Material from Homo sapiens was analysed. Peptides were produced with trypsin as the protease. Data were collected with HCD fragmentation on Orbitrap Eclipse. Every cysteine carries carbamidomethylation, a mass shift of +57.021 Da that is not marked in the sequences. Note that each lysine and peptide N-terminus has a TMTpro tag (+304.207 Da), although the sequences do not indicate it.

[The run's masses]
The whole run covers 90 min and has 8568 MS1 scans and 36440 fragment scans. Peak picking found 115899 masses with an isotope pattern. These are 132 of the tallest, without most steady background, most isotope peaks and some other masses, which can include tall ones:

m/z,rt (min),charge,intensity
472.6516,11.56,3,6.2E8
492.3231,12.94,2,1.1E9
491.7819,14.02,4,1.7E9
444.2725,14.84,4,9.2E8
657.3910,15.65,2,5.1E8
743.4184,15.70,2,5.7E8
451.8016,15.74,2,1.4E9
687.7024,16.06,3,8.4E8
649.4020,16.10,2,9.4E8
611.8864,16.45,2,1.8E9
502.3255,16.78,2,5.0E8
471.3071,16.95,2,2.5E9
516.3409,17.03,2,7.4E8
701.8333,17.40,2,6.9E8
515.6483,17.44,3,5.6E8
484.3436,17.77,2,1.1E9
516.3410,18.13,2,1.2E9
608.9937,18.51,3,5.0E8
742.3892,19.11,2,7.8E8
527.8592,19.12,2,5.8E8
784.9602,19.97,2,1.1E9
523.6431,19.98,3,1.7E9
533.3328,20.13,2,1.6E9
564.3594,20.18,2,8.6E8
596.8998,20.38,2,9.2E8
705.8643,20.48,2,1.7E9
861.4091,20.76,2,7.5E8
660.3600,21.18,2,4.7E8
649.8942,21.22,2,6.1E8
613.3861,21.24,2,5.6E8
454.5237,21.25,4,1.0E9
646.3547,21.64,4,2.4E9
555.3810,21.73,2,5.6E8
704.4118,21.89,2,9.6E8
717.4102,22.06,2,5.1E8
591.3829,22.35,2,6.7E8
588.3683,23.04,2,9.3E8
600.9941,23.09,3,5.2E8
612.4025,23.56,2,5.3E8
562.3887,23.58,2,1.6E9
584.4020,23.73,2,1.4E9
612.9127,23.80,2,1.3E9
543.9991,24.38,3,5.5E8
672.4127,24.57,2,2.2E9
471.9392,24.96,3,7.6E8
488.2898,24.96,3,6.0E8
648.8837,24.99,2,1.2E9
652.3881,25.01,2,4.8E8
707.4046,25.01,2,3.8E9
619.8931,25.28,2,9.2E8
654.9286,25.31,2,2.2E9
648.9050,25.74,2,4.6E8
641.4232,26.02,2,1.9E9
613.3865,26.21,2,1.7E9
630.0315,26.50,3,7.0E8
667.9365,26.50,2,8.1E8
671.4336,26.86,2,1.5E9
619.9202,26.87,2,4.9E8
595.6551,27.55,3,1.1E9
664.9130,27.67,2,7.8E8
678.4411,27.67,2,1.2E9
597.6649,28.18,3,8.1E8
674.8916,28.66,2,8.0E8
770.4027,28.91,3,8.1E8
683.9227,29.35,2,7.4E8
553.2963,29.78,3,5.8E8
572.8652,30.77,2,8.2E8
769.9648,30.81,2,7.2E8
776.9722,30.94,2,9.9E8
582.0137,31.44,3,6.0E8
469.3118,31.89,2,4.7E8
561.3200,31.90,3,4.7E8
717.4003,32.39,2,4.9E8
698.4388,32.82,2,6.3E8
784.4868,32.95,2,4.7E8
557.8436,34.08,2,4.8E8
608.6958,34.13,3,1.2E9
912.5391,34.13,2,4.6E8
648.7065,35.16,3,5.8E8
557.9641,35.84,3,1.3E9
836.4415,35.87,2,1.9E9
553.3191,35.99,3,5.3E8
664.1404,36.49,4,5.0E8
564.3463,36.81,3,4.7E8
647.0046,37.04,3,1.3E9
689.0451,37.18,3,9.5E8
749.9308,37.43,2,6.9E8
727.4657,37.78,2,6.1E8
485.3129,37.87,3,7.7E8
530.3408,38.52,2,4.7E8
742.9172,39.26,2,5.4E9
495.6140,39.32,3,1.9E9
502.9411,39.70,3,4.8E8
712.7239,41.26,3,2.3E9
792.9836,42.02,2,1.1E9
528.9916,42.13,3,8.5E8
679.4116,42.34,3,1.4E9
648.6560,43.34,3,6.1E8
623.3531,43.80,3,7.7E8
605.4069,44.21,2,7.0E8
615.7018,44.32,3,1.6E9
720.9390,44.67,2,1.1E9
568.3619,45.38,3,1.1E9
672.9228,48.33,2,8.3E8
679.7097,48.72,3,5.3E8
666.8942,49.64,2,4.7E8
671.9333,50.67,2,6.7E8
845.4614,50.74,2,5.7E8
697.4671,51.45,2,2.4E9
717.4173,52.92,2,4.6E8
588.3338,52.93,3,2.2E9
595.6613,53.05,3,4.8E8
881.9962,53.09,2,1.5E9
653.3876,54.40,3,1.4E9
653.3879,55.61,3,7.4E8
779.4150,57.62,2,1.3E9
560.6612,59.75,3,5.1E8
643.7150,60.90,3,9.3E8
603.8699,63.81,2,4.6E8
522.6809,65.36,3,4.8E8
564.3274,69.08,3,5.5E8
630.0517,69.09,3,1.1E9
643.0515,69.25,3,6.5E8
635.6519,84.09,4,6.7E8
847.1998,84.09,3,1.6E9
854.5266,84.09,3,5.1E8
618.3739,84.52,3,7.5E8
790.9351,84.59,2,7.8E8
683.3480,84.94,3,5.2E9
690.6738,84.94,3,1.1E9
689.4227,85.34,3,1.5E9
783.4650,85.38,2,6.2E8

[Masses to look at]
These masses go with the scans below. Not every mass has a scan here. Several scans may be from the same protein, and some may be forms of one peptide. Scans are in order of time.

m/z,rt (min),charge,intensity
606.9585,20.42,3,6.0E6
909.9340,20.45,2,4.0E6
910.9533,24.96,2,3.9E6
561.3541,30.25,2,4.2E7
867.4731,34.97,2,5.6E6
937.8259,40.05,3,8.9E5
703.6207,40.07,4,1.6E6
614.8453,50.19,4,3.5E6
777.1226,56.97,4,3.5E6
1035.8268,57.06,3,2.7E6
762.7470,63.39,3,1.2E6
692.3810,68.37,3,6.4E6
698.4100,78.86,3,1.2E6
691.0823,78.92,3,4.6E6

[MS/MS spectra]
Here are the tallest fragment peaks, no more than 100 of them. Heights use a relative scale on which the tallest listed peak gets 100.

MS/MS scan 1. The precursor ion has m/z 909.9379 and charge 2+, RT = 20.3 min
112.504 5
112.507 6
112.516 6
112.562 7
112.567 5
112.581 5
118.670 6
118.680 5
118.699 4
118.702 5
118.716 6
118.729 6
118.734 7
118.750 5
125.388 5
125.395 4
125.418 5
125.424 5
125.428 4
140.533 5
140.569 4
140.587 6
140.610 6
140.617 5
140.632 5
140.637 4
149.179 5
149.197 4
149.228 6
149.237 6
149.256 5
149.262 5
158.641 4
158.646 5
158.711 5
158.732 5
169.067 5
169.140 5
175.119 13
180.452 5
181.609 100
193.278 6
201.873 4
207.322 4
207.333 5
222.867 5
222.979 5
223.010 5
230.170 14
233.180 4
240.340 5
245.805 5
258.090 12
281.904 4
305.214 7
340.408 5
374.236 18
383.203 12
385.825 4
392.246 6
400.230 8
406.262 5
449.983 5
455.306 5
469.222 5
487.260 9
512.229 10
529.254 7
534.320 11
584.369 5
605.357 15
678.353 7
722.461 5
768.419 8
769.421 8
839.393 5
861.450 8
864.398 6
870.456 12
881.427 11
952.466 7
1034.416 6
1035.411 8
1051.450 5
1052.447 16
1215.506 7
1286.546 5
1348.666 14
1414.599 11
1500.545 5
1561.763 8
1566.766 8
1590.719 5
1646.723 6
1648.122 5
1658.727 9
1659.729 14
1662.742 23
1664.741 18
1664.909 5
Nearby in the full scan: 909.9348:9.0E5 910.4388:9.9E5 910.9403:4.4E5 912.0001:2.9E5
Fragment matches: y1+ +R at 175.119, y3+ +PQ at 400.230, y4+ +S at 487.260, y8+ at 1051.450, b1+ +T at 406.262, b3+ +GA at 534.320, b4+ +A at 605.357, b5+ +Y at 768.419, y3-NH3+ at 383.203, y8-NH3+ at 1034.416, cleaved tag at 305.214, y8-NH3+ M+1 at 1035.411
Putative peptide: TGAAYPCFCSPQR
Assignment confidence: 0.90
Alternatives: none in contention

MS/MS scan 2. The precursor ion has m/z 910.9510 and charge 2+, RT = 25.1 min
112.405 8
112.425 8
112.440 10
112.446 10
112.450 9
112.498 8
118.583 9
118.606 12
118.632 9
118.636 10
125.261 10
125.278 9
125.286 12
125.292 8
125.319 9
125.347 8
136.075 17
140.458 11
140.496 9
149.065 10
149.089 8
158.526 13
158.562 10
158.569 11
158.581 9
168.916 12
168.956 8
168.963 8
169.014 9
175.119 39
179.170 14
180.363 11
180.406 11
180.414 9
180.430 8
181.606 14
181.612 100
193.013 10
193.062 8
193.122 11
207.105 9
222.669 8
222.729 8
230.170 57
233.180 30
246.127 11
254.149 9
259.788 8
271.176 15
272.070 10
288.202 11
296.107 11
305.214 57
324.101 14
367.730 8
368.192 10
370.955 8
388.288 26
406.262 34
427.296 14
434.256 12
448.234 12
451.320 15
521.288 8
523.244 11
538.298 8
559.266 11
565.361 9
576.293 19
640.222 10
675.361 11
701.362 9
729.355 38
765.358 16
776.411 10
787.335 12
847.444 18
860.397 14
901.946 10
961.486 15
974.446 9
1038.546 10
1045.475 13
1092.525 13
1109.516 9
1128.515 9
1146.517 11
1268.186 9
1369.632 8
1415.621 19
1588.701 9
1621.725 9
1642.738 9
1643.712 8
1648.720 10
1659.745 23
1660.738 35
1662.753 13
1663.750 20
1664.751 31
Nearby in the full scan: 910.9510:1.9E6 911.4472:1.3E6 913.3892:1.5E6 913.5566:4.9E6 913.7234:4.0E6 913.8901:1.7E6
Fragment matches: y1+ +R at 175.119, y2+ +I at 288.202, y3+ +C at 448.234, y4+ +Q at 576.293, y5+ +V at 675.361, y6+ +T at 776.411, y7+ +A at 847.444, y8+ +N at 961.486, y9+ +M at 1092.525, y11+ +CY at 1415.621, b1+ +T at 406.262, b3+ +CY at 729.355, b4+ +M at 860.397, b5+ +N at 974.446, b6+ +A at 1045.475, b7+ +T at 1146.517, y2-NH3+ at 271.176, y4-NH3+ at 559.266, b7-H2O+ at 1128.515, a2+ at 538.298, a3+ at 701.362, precursor-H2O++ at 901.946, imm(Y) at 136.075, cleaved tag at 305.214
Putative peptide: TCYMNATVQCIR
Assignment confidence: 0.90
Alternatives: none in contention

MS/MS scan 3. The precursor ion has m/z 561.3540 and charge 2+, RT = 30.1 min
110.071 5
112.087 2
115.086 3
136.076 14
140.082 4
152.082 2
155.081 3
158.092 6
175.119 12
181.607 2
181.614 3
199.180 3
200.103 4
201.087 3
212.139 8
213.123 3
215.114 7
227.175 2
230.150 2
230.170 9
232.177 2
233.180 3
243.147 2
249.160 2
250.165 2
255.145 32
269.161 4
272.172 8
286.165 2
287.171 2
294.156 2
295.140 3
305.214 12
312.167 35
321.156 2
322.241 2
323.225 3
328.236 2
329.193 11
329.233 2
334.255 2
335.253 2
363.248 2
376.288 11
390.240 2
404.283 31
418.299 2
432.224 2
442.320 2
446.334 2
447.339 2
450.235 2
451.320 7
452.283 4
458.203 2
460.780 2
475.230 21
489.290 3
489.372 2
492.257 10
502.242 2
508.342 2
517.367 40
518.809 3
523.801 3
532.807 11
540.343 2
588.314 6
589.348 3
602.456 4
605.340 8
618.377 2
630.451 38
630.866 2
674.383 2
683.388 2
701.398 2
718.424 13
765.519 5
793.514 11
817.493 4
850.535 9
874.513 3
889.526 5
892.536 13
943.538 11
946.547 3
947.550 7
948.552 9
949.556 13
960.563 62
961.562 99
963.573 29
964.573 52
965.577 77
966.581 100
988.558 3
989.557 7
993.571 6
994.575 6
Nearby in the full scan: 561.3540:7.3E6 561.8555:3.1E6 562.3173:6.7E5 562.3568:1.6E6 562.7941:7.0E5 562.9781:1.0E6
Fragment matches: y1+ +R at 175.119, y2+ +P at 272.172, y3+ +G at 329.193, y4+ +Y at 492.257, y5+ +L at 605.340, y6+ +L at 718.424, b1+ +V at 404.283, b2+ +L at 517.367, b3+ +L at 630.451, b4+ +Y at 793.514, b5+ +G at 850.535, y1-NH3+ at 158.092, y2-NH3+ at 255.145, y3-NH3+ at 312.167, y4-NH3+ at 475.230, y5-NH3+ at 588.314, y6-NH3+ at 701.398, a1+ at 376.288, a2+ at 489.372, a3+ at 602.456, a4+ at 765.519, internal-LLY at 390.240, imm(R-NH3) at 112.087, imm(Y) at 136.076, cleaved tag at 305.214
Putative peptide: VLLYGPR
Assignment confidence: 0.99
Alternatives: none in contention

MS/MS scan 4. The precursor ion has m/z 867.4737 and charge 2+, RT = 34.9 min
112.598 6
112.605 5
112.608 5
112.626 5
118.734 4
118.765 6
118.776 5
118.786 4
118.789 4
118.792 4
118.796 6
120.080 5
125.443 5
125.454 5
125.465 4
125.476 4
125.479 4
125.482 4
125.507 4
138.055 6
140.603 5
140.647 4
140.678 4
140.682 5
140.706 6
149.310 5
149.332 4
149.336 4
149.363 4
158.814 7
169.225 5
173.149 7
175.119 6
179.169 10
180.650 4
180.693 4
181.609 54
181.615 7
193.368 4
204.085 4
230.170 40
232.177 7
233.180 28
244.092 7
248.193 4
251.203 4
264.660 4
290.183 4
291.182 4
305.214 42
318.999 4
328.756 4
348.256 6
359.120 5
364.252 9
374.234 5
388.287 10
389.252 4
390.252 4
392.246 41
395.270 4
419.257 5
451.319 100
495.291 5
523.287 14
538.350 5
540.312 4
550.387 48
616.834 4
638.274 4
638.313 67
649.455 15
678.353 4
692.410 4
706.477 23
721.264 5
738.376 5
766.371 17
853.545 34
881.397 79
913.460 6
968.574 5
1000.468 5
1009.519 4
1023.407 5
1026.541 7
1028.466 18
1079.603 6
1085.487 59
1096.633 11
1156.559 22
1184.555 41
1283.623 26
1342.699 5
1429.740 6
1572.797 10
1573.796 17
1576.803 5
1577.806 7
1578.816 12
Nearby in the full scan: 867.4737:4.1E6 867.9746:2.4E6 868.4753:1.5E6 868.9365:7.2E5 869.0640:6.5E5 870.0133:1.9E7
Fragment matches: y1+ +K at 451.319, y2+ +V at 550.387, y3+ +V at 649.455, y4+ +G at 706.477, y5+ +F at 853.545, y6+ +D at 968.574, y7+ +Q at 1096.633, y9+ +MD at 1342.699, b1+ +S at 392.246, b2+ +M at 523.287, b3+ +D at 638.313, b4+ +Q at 766.371, b5+ +D at 881.397, b6+ +F at 1028.466, b7+ +G at 1085.487, b8+ +V at 1184.555, b9+ +V at 1283.623, y7-NH3+ at 1079.603, a1+ at 364.252, a2+ at 495.291, a4+ at 738.376, a6+ at 1000.468, a8+ at 1156.559, internal-DQ at 244.092, internal-DQD at 359.120, imm(F) at 120.080, cleaved tag at 305.214
Putative peptide: SMDQDFGVVK
Assignment confidence: 0.99
Alternatives: none in contention

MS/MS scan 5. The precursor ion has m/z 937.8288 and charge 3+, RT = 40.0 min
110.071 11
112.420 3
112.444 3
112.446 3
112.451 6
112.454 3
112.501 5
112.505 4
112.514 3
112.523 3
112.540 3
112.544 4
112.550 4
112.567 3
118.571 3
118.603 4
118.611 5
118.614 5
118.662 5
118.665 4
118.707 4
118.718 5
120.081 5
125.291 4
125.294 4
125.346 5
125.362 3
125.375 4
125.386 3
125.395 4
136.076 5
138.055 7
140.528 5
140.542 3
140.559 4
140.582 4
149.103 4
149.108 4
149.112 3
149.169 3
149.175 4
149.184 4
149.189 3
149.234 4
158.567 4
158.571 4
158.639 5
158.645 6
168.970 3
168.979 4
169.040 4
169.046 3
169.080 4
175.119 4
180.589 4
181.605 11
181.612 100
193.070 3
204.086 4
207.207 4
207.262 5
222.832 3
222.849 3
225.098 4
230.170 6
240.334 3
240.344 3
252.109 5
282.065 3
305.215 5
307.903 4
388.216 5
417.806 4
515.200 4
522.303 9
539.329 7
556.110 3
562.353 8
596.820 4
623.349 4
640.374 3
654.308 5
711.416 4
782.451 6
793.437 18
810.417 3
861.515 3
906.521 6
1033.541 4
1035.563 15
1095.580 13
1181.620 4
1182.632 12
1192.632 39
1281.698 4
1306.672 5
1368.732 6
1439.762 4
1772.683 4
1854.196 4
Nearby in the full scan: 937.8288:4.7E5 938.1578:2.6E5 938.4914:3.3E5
Fragment matches: y1+ +R at 175.119, y5+ at 539.329, y6+ +T at 640.374, y7+ +A at 711.416, y8+ +A at 782.451, y11+ +PSE at 1095.580, y12+ +P at 1192.632, y12++ at 596.820, y13+ +N at 1306.672, b3+ +GSI at 562.353, b6+ +SSG at 793.437, b7+ +L at 906.521, b8+ +E at 1035.563, b9+ +F at 1182.632, b10+ +V at 1281.698, b11+ +S at 1368.732, b13++ +HN at 810.417, y5-NH3+ at 522.303, y6-NH3+ at 623.349, imm(H) at 110.071, imm(F) at 120.081, cleaved tag at 305.215
Putative peptide: GSISSGLEFVSHNPPSEAATPPVAR
Assignment confidence: 0.99
Alternatives: none in contention

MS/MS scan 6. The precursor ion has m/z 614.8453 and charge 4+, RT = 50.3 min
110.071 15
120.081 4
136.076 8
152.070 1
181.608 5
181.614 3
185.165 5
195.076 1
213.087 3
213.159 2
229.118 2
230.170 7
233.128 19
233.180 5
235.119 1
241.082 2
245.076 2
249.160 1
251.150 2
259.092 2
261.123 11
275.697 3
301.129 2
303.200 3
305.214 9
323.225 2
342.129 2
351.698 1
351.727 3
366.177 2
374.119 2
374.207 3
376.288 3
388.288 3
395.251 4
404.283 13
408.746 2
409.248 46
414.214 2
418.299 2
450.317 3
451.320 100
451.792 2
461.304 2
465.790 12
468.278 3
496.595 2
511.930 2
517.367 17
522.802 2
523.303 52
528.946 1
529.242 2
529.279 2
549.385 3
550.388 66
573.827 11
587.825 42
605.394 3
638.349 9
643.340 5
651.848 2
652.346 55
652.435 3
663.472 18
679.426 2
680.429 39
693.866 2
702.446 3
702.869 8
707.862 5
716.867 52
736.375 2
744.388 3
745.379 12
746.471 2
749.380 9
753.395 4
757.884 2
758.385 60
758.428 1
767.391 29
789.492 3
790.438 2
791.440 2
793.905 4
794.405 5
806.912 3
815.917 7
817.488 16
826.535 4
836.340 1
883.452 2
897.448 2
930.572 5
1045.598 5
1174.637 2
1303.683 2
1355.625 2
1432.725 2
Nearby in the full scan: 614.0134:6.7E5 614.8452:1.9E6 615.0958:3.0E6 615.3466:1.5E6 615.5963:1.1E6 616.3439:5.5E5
Fragment matches: y1+ +K at 451.320, y2+ +V at 550.388, y2++ at 275.697, y3+ +L at 663.472, y4+ +Y at 826.535, b1+ +V at 404.283, b2+ +I at 517.367, b3+ +Y at 680.429, b4+ +H at 817.488, b4++ at 409.248, b5+ +L at 930.572, b5++ at 465.790, b6+ +D at 1045.598, b6++ at 523.303, b7+ +E at 1174.637, b7++ at 587.825, b8+ +E at 1303.683, b8++ at 652.346, b9+ +E at 1432.725, b9++ at 716.867, b10++ +T at 767.391, b11++ +P at 815.917, b12++ +Y at 897.448, b8-H2O++ at 643.340, b9-H2O++ at 707.862, b10-H2O++ at 758.385, b11-H2O++ at 806.912, a1+ at 376.288, a3+ at 652.435, a4+ at 789.492, internal-LV-CO at 185.165, internal-LV at 213.159, internal-LD at 229.118, internal-PY-CO at 233.128, internal-EE-H2O at 241.082, internal-DE at 245.076, internal-HL at 251.150, internal-EE at 259.092, internal-PY at 261.123, internal-YH at 301.129, internal-HLD at 366.177, internal-DEE at 374.119, internal-PYL at 374.207, internal-IYH at 414.214, internal-YHLD at 529.242, imm(H) at 110.071, imm(Y) at 136.076, cleaved tag at 305.214
Putative peptide: VIYHLDEEETPYLVK
Assignment confidence: 0.99
Alternatives: none in contention

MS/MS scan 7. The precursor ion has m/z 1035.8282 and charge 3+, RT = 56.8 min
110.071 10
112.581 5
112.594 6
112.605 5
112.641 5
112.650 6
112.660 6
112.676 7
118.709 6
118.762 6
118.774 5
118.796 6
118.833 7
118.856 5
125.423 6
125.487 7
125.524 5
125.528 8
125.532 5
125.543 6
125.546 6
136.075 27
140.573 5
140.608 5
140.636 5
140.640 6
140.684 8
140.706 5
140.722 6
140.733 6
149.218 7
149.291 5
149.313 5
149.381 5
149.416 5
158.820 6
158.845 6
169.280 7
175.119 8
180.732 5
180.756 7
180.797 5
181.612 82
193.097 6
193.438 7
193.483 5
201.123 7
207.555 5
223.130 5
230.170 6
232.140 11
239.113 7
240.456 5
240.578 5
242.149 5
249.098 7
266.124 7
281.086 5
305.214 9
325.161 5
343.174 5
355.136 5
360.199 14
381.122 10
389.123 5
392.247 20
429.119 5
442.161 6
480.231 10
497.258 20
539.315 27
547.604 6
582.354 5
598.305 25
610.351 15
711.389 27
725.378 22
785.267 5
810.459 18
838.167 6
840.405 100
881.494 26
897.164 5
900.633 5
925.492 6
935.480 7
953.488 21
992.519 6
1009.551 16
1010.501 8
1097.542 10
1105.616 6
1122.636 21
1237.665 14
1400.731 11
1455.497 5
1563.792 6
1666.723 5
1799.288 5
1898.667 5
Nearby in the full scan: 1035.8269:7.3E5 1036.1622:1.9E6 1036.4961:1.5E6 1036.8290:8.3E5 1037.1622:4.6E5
Fragment matches: y1+ +R at 175.119, y2+ +G at 232.140, y3+ +Q at 360.199, y4+ +H at 497.258, y5+ +T at 598.305, y6+ +L at 711.389, y7+ +V at 810.459, y8+ +A at 881.494, y9+ +Q at 1009.551, y10+ +L at 1122.636, y11+ +D at 1237.665, y12+ +Y at 1400.731, y13+ +Y at 1563.792, b1+ +S at 392.247, b2+ +F at 539.315, b3+ +A at 610.351, b4+ +D at 725.378, b5+ +D at 840.405, b6+ +I at 953.488, b7+ +G at 1010.501, b8+ +S at 1097.542, y3-NH3+ at 343.174, y4-NH3+ at 480.231, y10-NH3+ at 1105.616, b6-H2O+ at 935.480, a3+ at 582.354, a6+ at 925.492, internal-TH at 239.113, internal-LQ at 242.149, internal-HQ at 266.124, internal-CGY at 381.122, internal-NNC at 389.123, internal-YYD at 442.161, imm(H) at 110.071, imm(Y) at 136.075, cleaved tag at 305.214
Putative peptide: SFADDIGSNNCGYYDLQAVLTHQGR
Assignment confidence: 0.99
Alternatives: none in contention

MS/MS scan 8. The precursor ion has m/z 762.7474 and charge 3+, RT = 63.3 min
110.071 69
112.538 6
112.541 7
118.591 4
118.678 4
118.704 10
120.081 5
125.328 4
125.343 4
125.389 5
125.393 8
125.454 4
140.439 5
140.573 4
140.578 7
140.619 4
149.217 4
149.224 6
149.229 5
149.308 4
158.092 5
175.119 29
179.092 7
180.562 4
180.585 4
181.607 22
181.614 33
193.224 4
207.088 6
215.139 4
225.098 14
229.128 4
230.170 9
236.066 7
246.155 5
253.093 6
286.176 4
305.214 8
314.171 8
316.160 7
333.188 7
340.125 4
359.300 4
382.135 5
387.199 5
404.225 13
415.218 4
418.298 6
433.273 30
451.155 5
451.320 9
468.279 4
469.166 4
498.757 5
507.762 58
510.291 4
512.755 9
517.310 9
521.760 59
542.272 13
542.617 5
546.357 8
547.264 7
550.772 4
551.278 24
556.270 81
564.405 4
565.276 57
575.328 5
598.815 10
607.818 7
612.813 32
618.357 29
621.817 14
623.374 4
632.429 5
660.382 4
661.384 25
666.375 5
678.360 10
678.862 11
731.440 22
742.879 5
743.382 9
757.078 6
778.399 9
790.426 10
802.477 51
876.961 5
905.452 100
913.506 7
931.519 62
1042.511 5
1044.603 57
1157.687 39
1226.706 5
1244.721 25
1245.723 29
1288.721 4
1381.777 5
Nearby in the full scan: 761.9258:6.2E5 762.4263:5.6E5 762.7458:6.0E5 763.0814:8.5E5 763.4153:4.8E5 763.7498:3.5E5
Fragment matches: y1+ +R at 175.119, y2+ +A at 246.155, y3+ +S at 333.188, y4+ +A at 404.225, y5+ +L at 517.310, y6+ +T at 618.357, y7+ +L at 731.440, y8+ +A at 802.477, y9+ +E at 931.519, y10+ +L at 1044.603, y11+ +L at 1157.687, y12+ +S at 1244.721, y13+ +H at 1381.777, y15+++ +ED at 542.617, b1+ +Q at 433.273, b2+ +L at 546.357, b3+ +D at 661.384, b4+ +E at 790.426, b5+ +D at 905.452, b6+ +H at 1042.511, b6++ at 521.760, b7++ +S at 565.276, b8++ +L at 621.817, b9++ +L at 678.360, b10++ +E at 742.879, b11++ +A at 778.399, y1-NH3+ at 158.092, y2-NH3+ at 229.128, y3-NH3+ at 316.160, y4-NH3+ at 387.199, y9-H2O+ at 913.506, y12-H2O+ at 1226.706, b6-H2O++ at 512.755, b7-H2O++ at 556.270, b8-H2O++ at 612.813, precursor-NH3+++ at 757.078, internal-HS-H2O at 207.088, internal-LT at 215.139, internal-HS at 225.098, internal-DH at 253.093, internal-ALT at 286.176, internal-LEA at 314.171, internal-DHS at 340.125, internal-EDH at 382.135, internal-EALT at 415.218, internal-EDHS at 469.166, imm(H) at 110.071, cleaved tag at 305.214, b9++ M+1 at 678.862, y12+ M+1 at 1245.723
Putative peptide: QLDEDHSLLEALTLASAR
Assignment confidence: 0.99
Alternatives: none in contention

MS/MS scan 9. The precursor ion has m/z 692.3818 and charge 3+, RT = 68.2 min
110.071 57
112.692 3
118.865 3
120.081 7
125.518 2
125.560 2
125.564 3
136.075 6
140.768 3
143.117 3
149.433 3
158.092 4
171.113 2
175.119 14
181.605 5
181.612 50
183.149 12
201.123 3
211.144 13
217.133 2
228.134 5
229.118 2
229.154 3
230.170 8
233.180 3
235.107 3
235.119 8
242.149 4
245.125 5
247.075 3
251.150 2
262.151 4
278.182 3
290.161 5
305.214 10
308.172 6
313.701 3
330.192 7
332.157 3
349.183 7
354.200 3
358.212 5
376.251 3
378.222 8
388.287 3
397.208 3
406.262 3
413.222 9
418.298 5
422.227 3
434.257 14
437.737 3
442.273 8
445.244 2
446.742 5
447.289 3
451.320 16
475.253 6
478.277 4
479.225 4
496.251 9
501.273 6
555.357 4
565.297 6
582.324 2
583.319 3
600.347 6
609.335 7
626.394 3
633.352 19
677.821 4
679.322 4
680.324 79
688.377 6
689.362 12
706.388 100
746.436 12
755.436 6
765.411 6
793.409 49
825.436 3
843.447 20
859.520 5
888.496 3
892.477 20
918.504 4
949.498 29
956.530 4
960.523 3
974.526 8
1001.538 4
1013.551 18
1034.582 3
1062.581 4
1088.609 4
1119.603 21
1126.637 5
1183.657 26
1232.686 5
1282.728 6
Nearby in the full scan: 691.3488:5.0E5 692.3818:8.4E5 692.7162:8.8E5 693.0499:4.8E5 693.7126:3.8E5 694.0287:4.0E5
Fragment matches: y1+ +R at 175.119, y2+ +S at 262.151, y3+ +S at 349.183, y4+ +F at 496.251, y5+ +L at 609.335, y6+ +P at 706.388, y7+ +H at 843.447, y7++ at 422.227, y8+ +L at 956.530, y9+ +G at 1013.551, y10+ +L at 1126.637, y11+ +G at 1183.657, y12+ +V at 1282.728, b1+ +E at 434.257, b2+ +M at 565.297, b3+ +D at 680.324, b4+ +L at 793.409, b5+ +V at 892.477, b6+ +G at 949.498, b7+ +L at 1062.581, b8+ +G at 1119.603, b9+ +L at 1232.686, y1-NH3+ at 158.092, y2-NH3+ at 245.125, y3-NH3+ at 332.157, y4-NH3+ at 479.225, y6-H2O+ at 688.377, y6-NH3+ at 689.362, y7-H2O+ at 825.436, y7-H2O++ at 413.222, y12-NH3++ at 633.352, a1+ at 406.262, a4+ at 765.411, a7+ at 1034.582, internal-GL-CO at 143.117, internal-GL at 171.113, internal-PL-CO at 183.149, internal-DL-CO at 201.123, internal-PL at 211.144, internal-GLG at 228.134, internal-DL at 229.118, internal-FS at 235.107, internal-HP at 235.119, internal-MD at 247.075, internal-LH at 251.150, internal-GLH at 308.172, internal-PLF at 358.212, internal-PLFS at 445.244, imm(H) at 110.071, imm(F) at 120.081, cleaved tag at 305.214
Putative peptide: EMDLVGLGLHPLFSSR
Assignment confidence: 0.99
Alternatives: none in contention

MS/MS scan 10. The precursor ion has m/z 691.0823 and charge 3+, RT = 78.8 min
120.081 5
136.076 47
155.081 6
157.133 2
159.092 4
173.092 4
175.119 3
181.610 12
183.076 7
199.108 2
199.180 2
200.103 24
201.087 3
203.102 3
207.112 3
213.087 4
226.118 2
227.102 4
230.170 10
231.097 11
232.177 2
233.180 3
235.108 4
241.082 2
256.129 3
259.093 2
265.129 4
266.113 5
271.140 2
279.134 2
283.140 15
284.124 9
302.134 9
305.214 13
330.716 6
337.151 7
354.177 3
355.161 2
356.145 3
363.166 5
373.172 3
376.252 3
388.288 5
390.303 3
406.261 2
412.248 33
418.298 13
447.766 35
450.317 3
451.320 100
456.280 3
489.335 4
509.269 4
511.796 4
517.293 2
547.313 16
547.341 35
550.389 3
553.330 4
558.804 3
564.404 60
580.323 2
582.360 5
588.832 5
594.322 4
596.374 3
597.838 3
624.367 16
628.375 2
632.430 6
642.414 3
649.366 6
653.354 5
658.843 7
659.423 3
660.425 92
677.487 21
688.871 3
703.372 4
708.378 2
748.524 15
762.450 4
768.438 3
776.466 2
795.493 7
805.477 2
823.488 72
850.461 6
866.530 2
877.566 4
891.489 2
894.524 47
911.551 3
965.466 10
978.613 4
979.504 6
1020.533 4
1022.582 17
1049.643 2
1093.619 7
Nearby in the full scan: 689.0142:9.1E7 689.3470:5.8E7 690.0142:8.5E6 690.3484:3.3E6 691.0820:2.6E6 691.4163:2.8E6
Fragment matches: y1+ +K at 451.320, y2+ +L at 564.404, y3+ +L at 677.487, y4+ +A at 748.524, y5+ +E at 877.566, y6+ +T at 978.613, y7+ +A at 1049.643, b1+ +L at 418.298, b2+ +E at 547.341, b3+ +L at 660.425, b4+ +Y at 823.488, b5+ +A at 894.524, b6+ +Q at 1022.582, b7+ +A at 1093.619, b3-H2O+ at 642.414, b4-H2O+ at 805.477, a1+ at 390.303, a3+ at 632.430, a4+ at 795.493, a5+ at 866.530, internal-AT-H2O at 155.081, internal-AT at 173.092, internal-EA-H2O at 183.076, internal-AQ at 200.103, internal-EA at 201.087, internal-TE-CO at 203.102, internal-YA-CO at 207.112, internal-TE-H2O at 213.087, internal-TE at 231.097, internal-YA at 235.108, internal-AQA at 271.140, internal-ATE-H2O at 284.124, internal-ATE at 302.134, internal-YAQ at 363.166, internal-ATEA at 373.172, imm(Y) at 136.076, cleaved tag at 305.214
Putative peptide: LELYAQATEALLK
Assignment confidence: 0.99
Alternatives: none in contention
Probable second peptide in the scan: AICIEEIGIWMK (3+), giving b2+ at 489.335, y2+ at 582.360, b3+ at 649.366, b4+ at 762.450, y3+ at 768.438, b5+ at 891.489, b6+ at 1020.533

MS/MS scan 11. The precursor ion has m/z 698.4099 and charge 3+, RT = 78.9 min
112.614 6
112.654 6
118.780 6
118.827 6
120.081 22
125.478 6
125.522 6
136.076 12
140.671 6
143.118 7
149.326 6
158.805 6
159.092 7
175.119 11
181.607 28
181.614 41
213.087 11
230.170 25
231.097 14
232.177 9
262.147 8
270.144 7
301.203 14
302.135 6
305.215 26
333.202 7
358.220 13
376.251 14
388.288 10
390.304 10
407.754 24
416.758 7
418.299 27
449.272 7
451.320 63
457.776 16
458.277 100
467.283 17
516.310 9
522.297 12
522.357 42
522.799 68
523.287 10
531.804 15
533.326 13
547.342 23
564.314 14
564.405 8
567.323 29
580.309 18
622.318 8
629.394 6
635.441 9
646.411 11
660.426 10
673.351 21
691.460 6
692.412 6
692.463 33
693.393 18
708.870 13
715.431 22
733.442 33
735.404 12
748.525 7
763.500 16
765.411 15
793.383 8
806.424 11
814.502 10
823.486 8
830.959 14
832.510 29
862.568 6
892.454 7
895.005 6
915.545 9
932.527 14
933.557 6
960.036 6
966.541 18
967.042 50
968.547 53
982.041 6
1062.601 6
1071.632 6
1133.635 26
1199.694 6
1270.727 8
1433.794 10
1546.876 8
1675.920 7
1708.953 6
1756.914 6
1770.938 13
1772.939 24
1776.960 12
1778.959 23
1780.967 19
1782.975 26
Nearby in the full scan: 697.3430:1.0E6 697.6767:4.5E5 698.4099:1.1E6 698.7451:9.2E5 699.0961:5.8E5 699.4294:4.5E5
Fragment matches: y1+ +K at 451.320, y2+ +L at 564.405, y4+ +AL at 748.525, y7+ +ATE[+21.9819] at 1071.632, y8+ +Q at 1199.694, y9+ +A at 1270.727, y10+ +Y at 1433.794, y11+ +L at 1546.876, y12+ +E at 1675.920, b1+ +L at 418.299, b2+ +E at 547.342, b3+ +L at 660.426, b4+ +Y at 823.486, a1+ at 390.304, precursor-H2O+++ at 692.412, imm(Y) at 136.076, cleaved tag at 305.215
Putative peptide: LELYAQATEALLK plus a sodium ion in place of a proton (+21.982 Da), site not determined
Assignment confidence: 0.40
Alternatives: none in contention

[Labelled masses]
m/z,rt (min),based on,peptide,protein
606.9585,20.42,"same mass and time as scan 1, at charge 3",TGAAYPCFCSPQR,EARS2
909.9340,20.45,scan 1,TGAAYPCFCSPQR,EARS2
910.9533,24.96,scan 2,TCYMNATVQCIR,USP14
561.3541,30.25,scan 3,VLLYGPR,USP14
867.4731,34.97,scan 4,SMDQDFGVVK,DVL2 (or a close relative)
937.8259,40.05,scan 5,GSISSGLEFVSHNPPSEAATPPVAR,ATXN2
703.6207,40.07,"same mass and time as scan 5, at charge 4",GSISSGLEFVSHNPPSEAATPPVAR,ATXN2
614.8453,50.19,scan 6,VIYHLDEEETPYLVK,DVL2
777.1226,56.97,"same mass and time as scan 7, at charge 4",SFADDIGSNNCGYYDLQAVLTHQGR,USP14
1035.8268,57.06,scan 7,SFADDIGSNNCGYYDLQAVLTHQGR,USP14
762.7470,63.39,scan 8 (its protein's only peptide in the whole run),QLDEDHSLLEALTLASAR,KCNJ11 (rests on one peptide)
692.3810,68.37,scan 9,EMDLVGLGLHPLFSSR,DDX54
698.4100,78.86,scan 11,LELYAQATEALLK with a sodium ion in place of a proton (+21.982 Da); the site is not settled (only a guess),"EARS2, if the peptide is right"
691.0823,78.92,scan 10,LELYAQATEALLK,EARS2

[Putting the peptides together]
- Scans 1 and 10: 2 peptides of Nondiscriminating glutamyl-tRNA synthetase EARS2, mitochondrial (EARS2, Q5JPH6). These scans cover residues 121-146 of its 523 residues. Scan 11 may belong here too.
- Scans 2, 3 and 7: 3 peptides of Ubiquitin carboxyl-terminal hydrolase 14 (USP14, P54578). These scans cover residues 113-124, 405-429 and 477-483 of its 494 residues.
- Scans 4 and 6: 2 peptides of Segment polarity protein dishevelled homolog DVL-2 (DVL2, O14641). These scans cover residues 16-30 and 59-68 of its 736 residues. 1 of the peptides could also come from a close relative.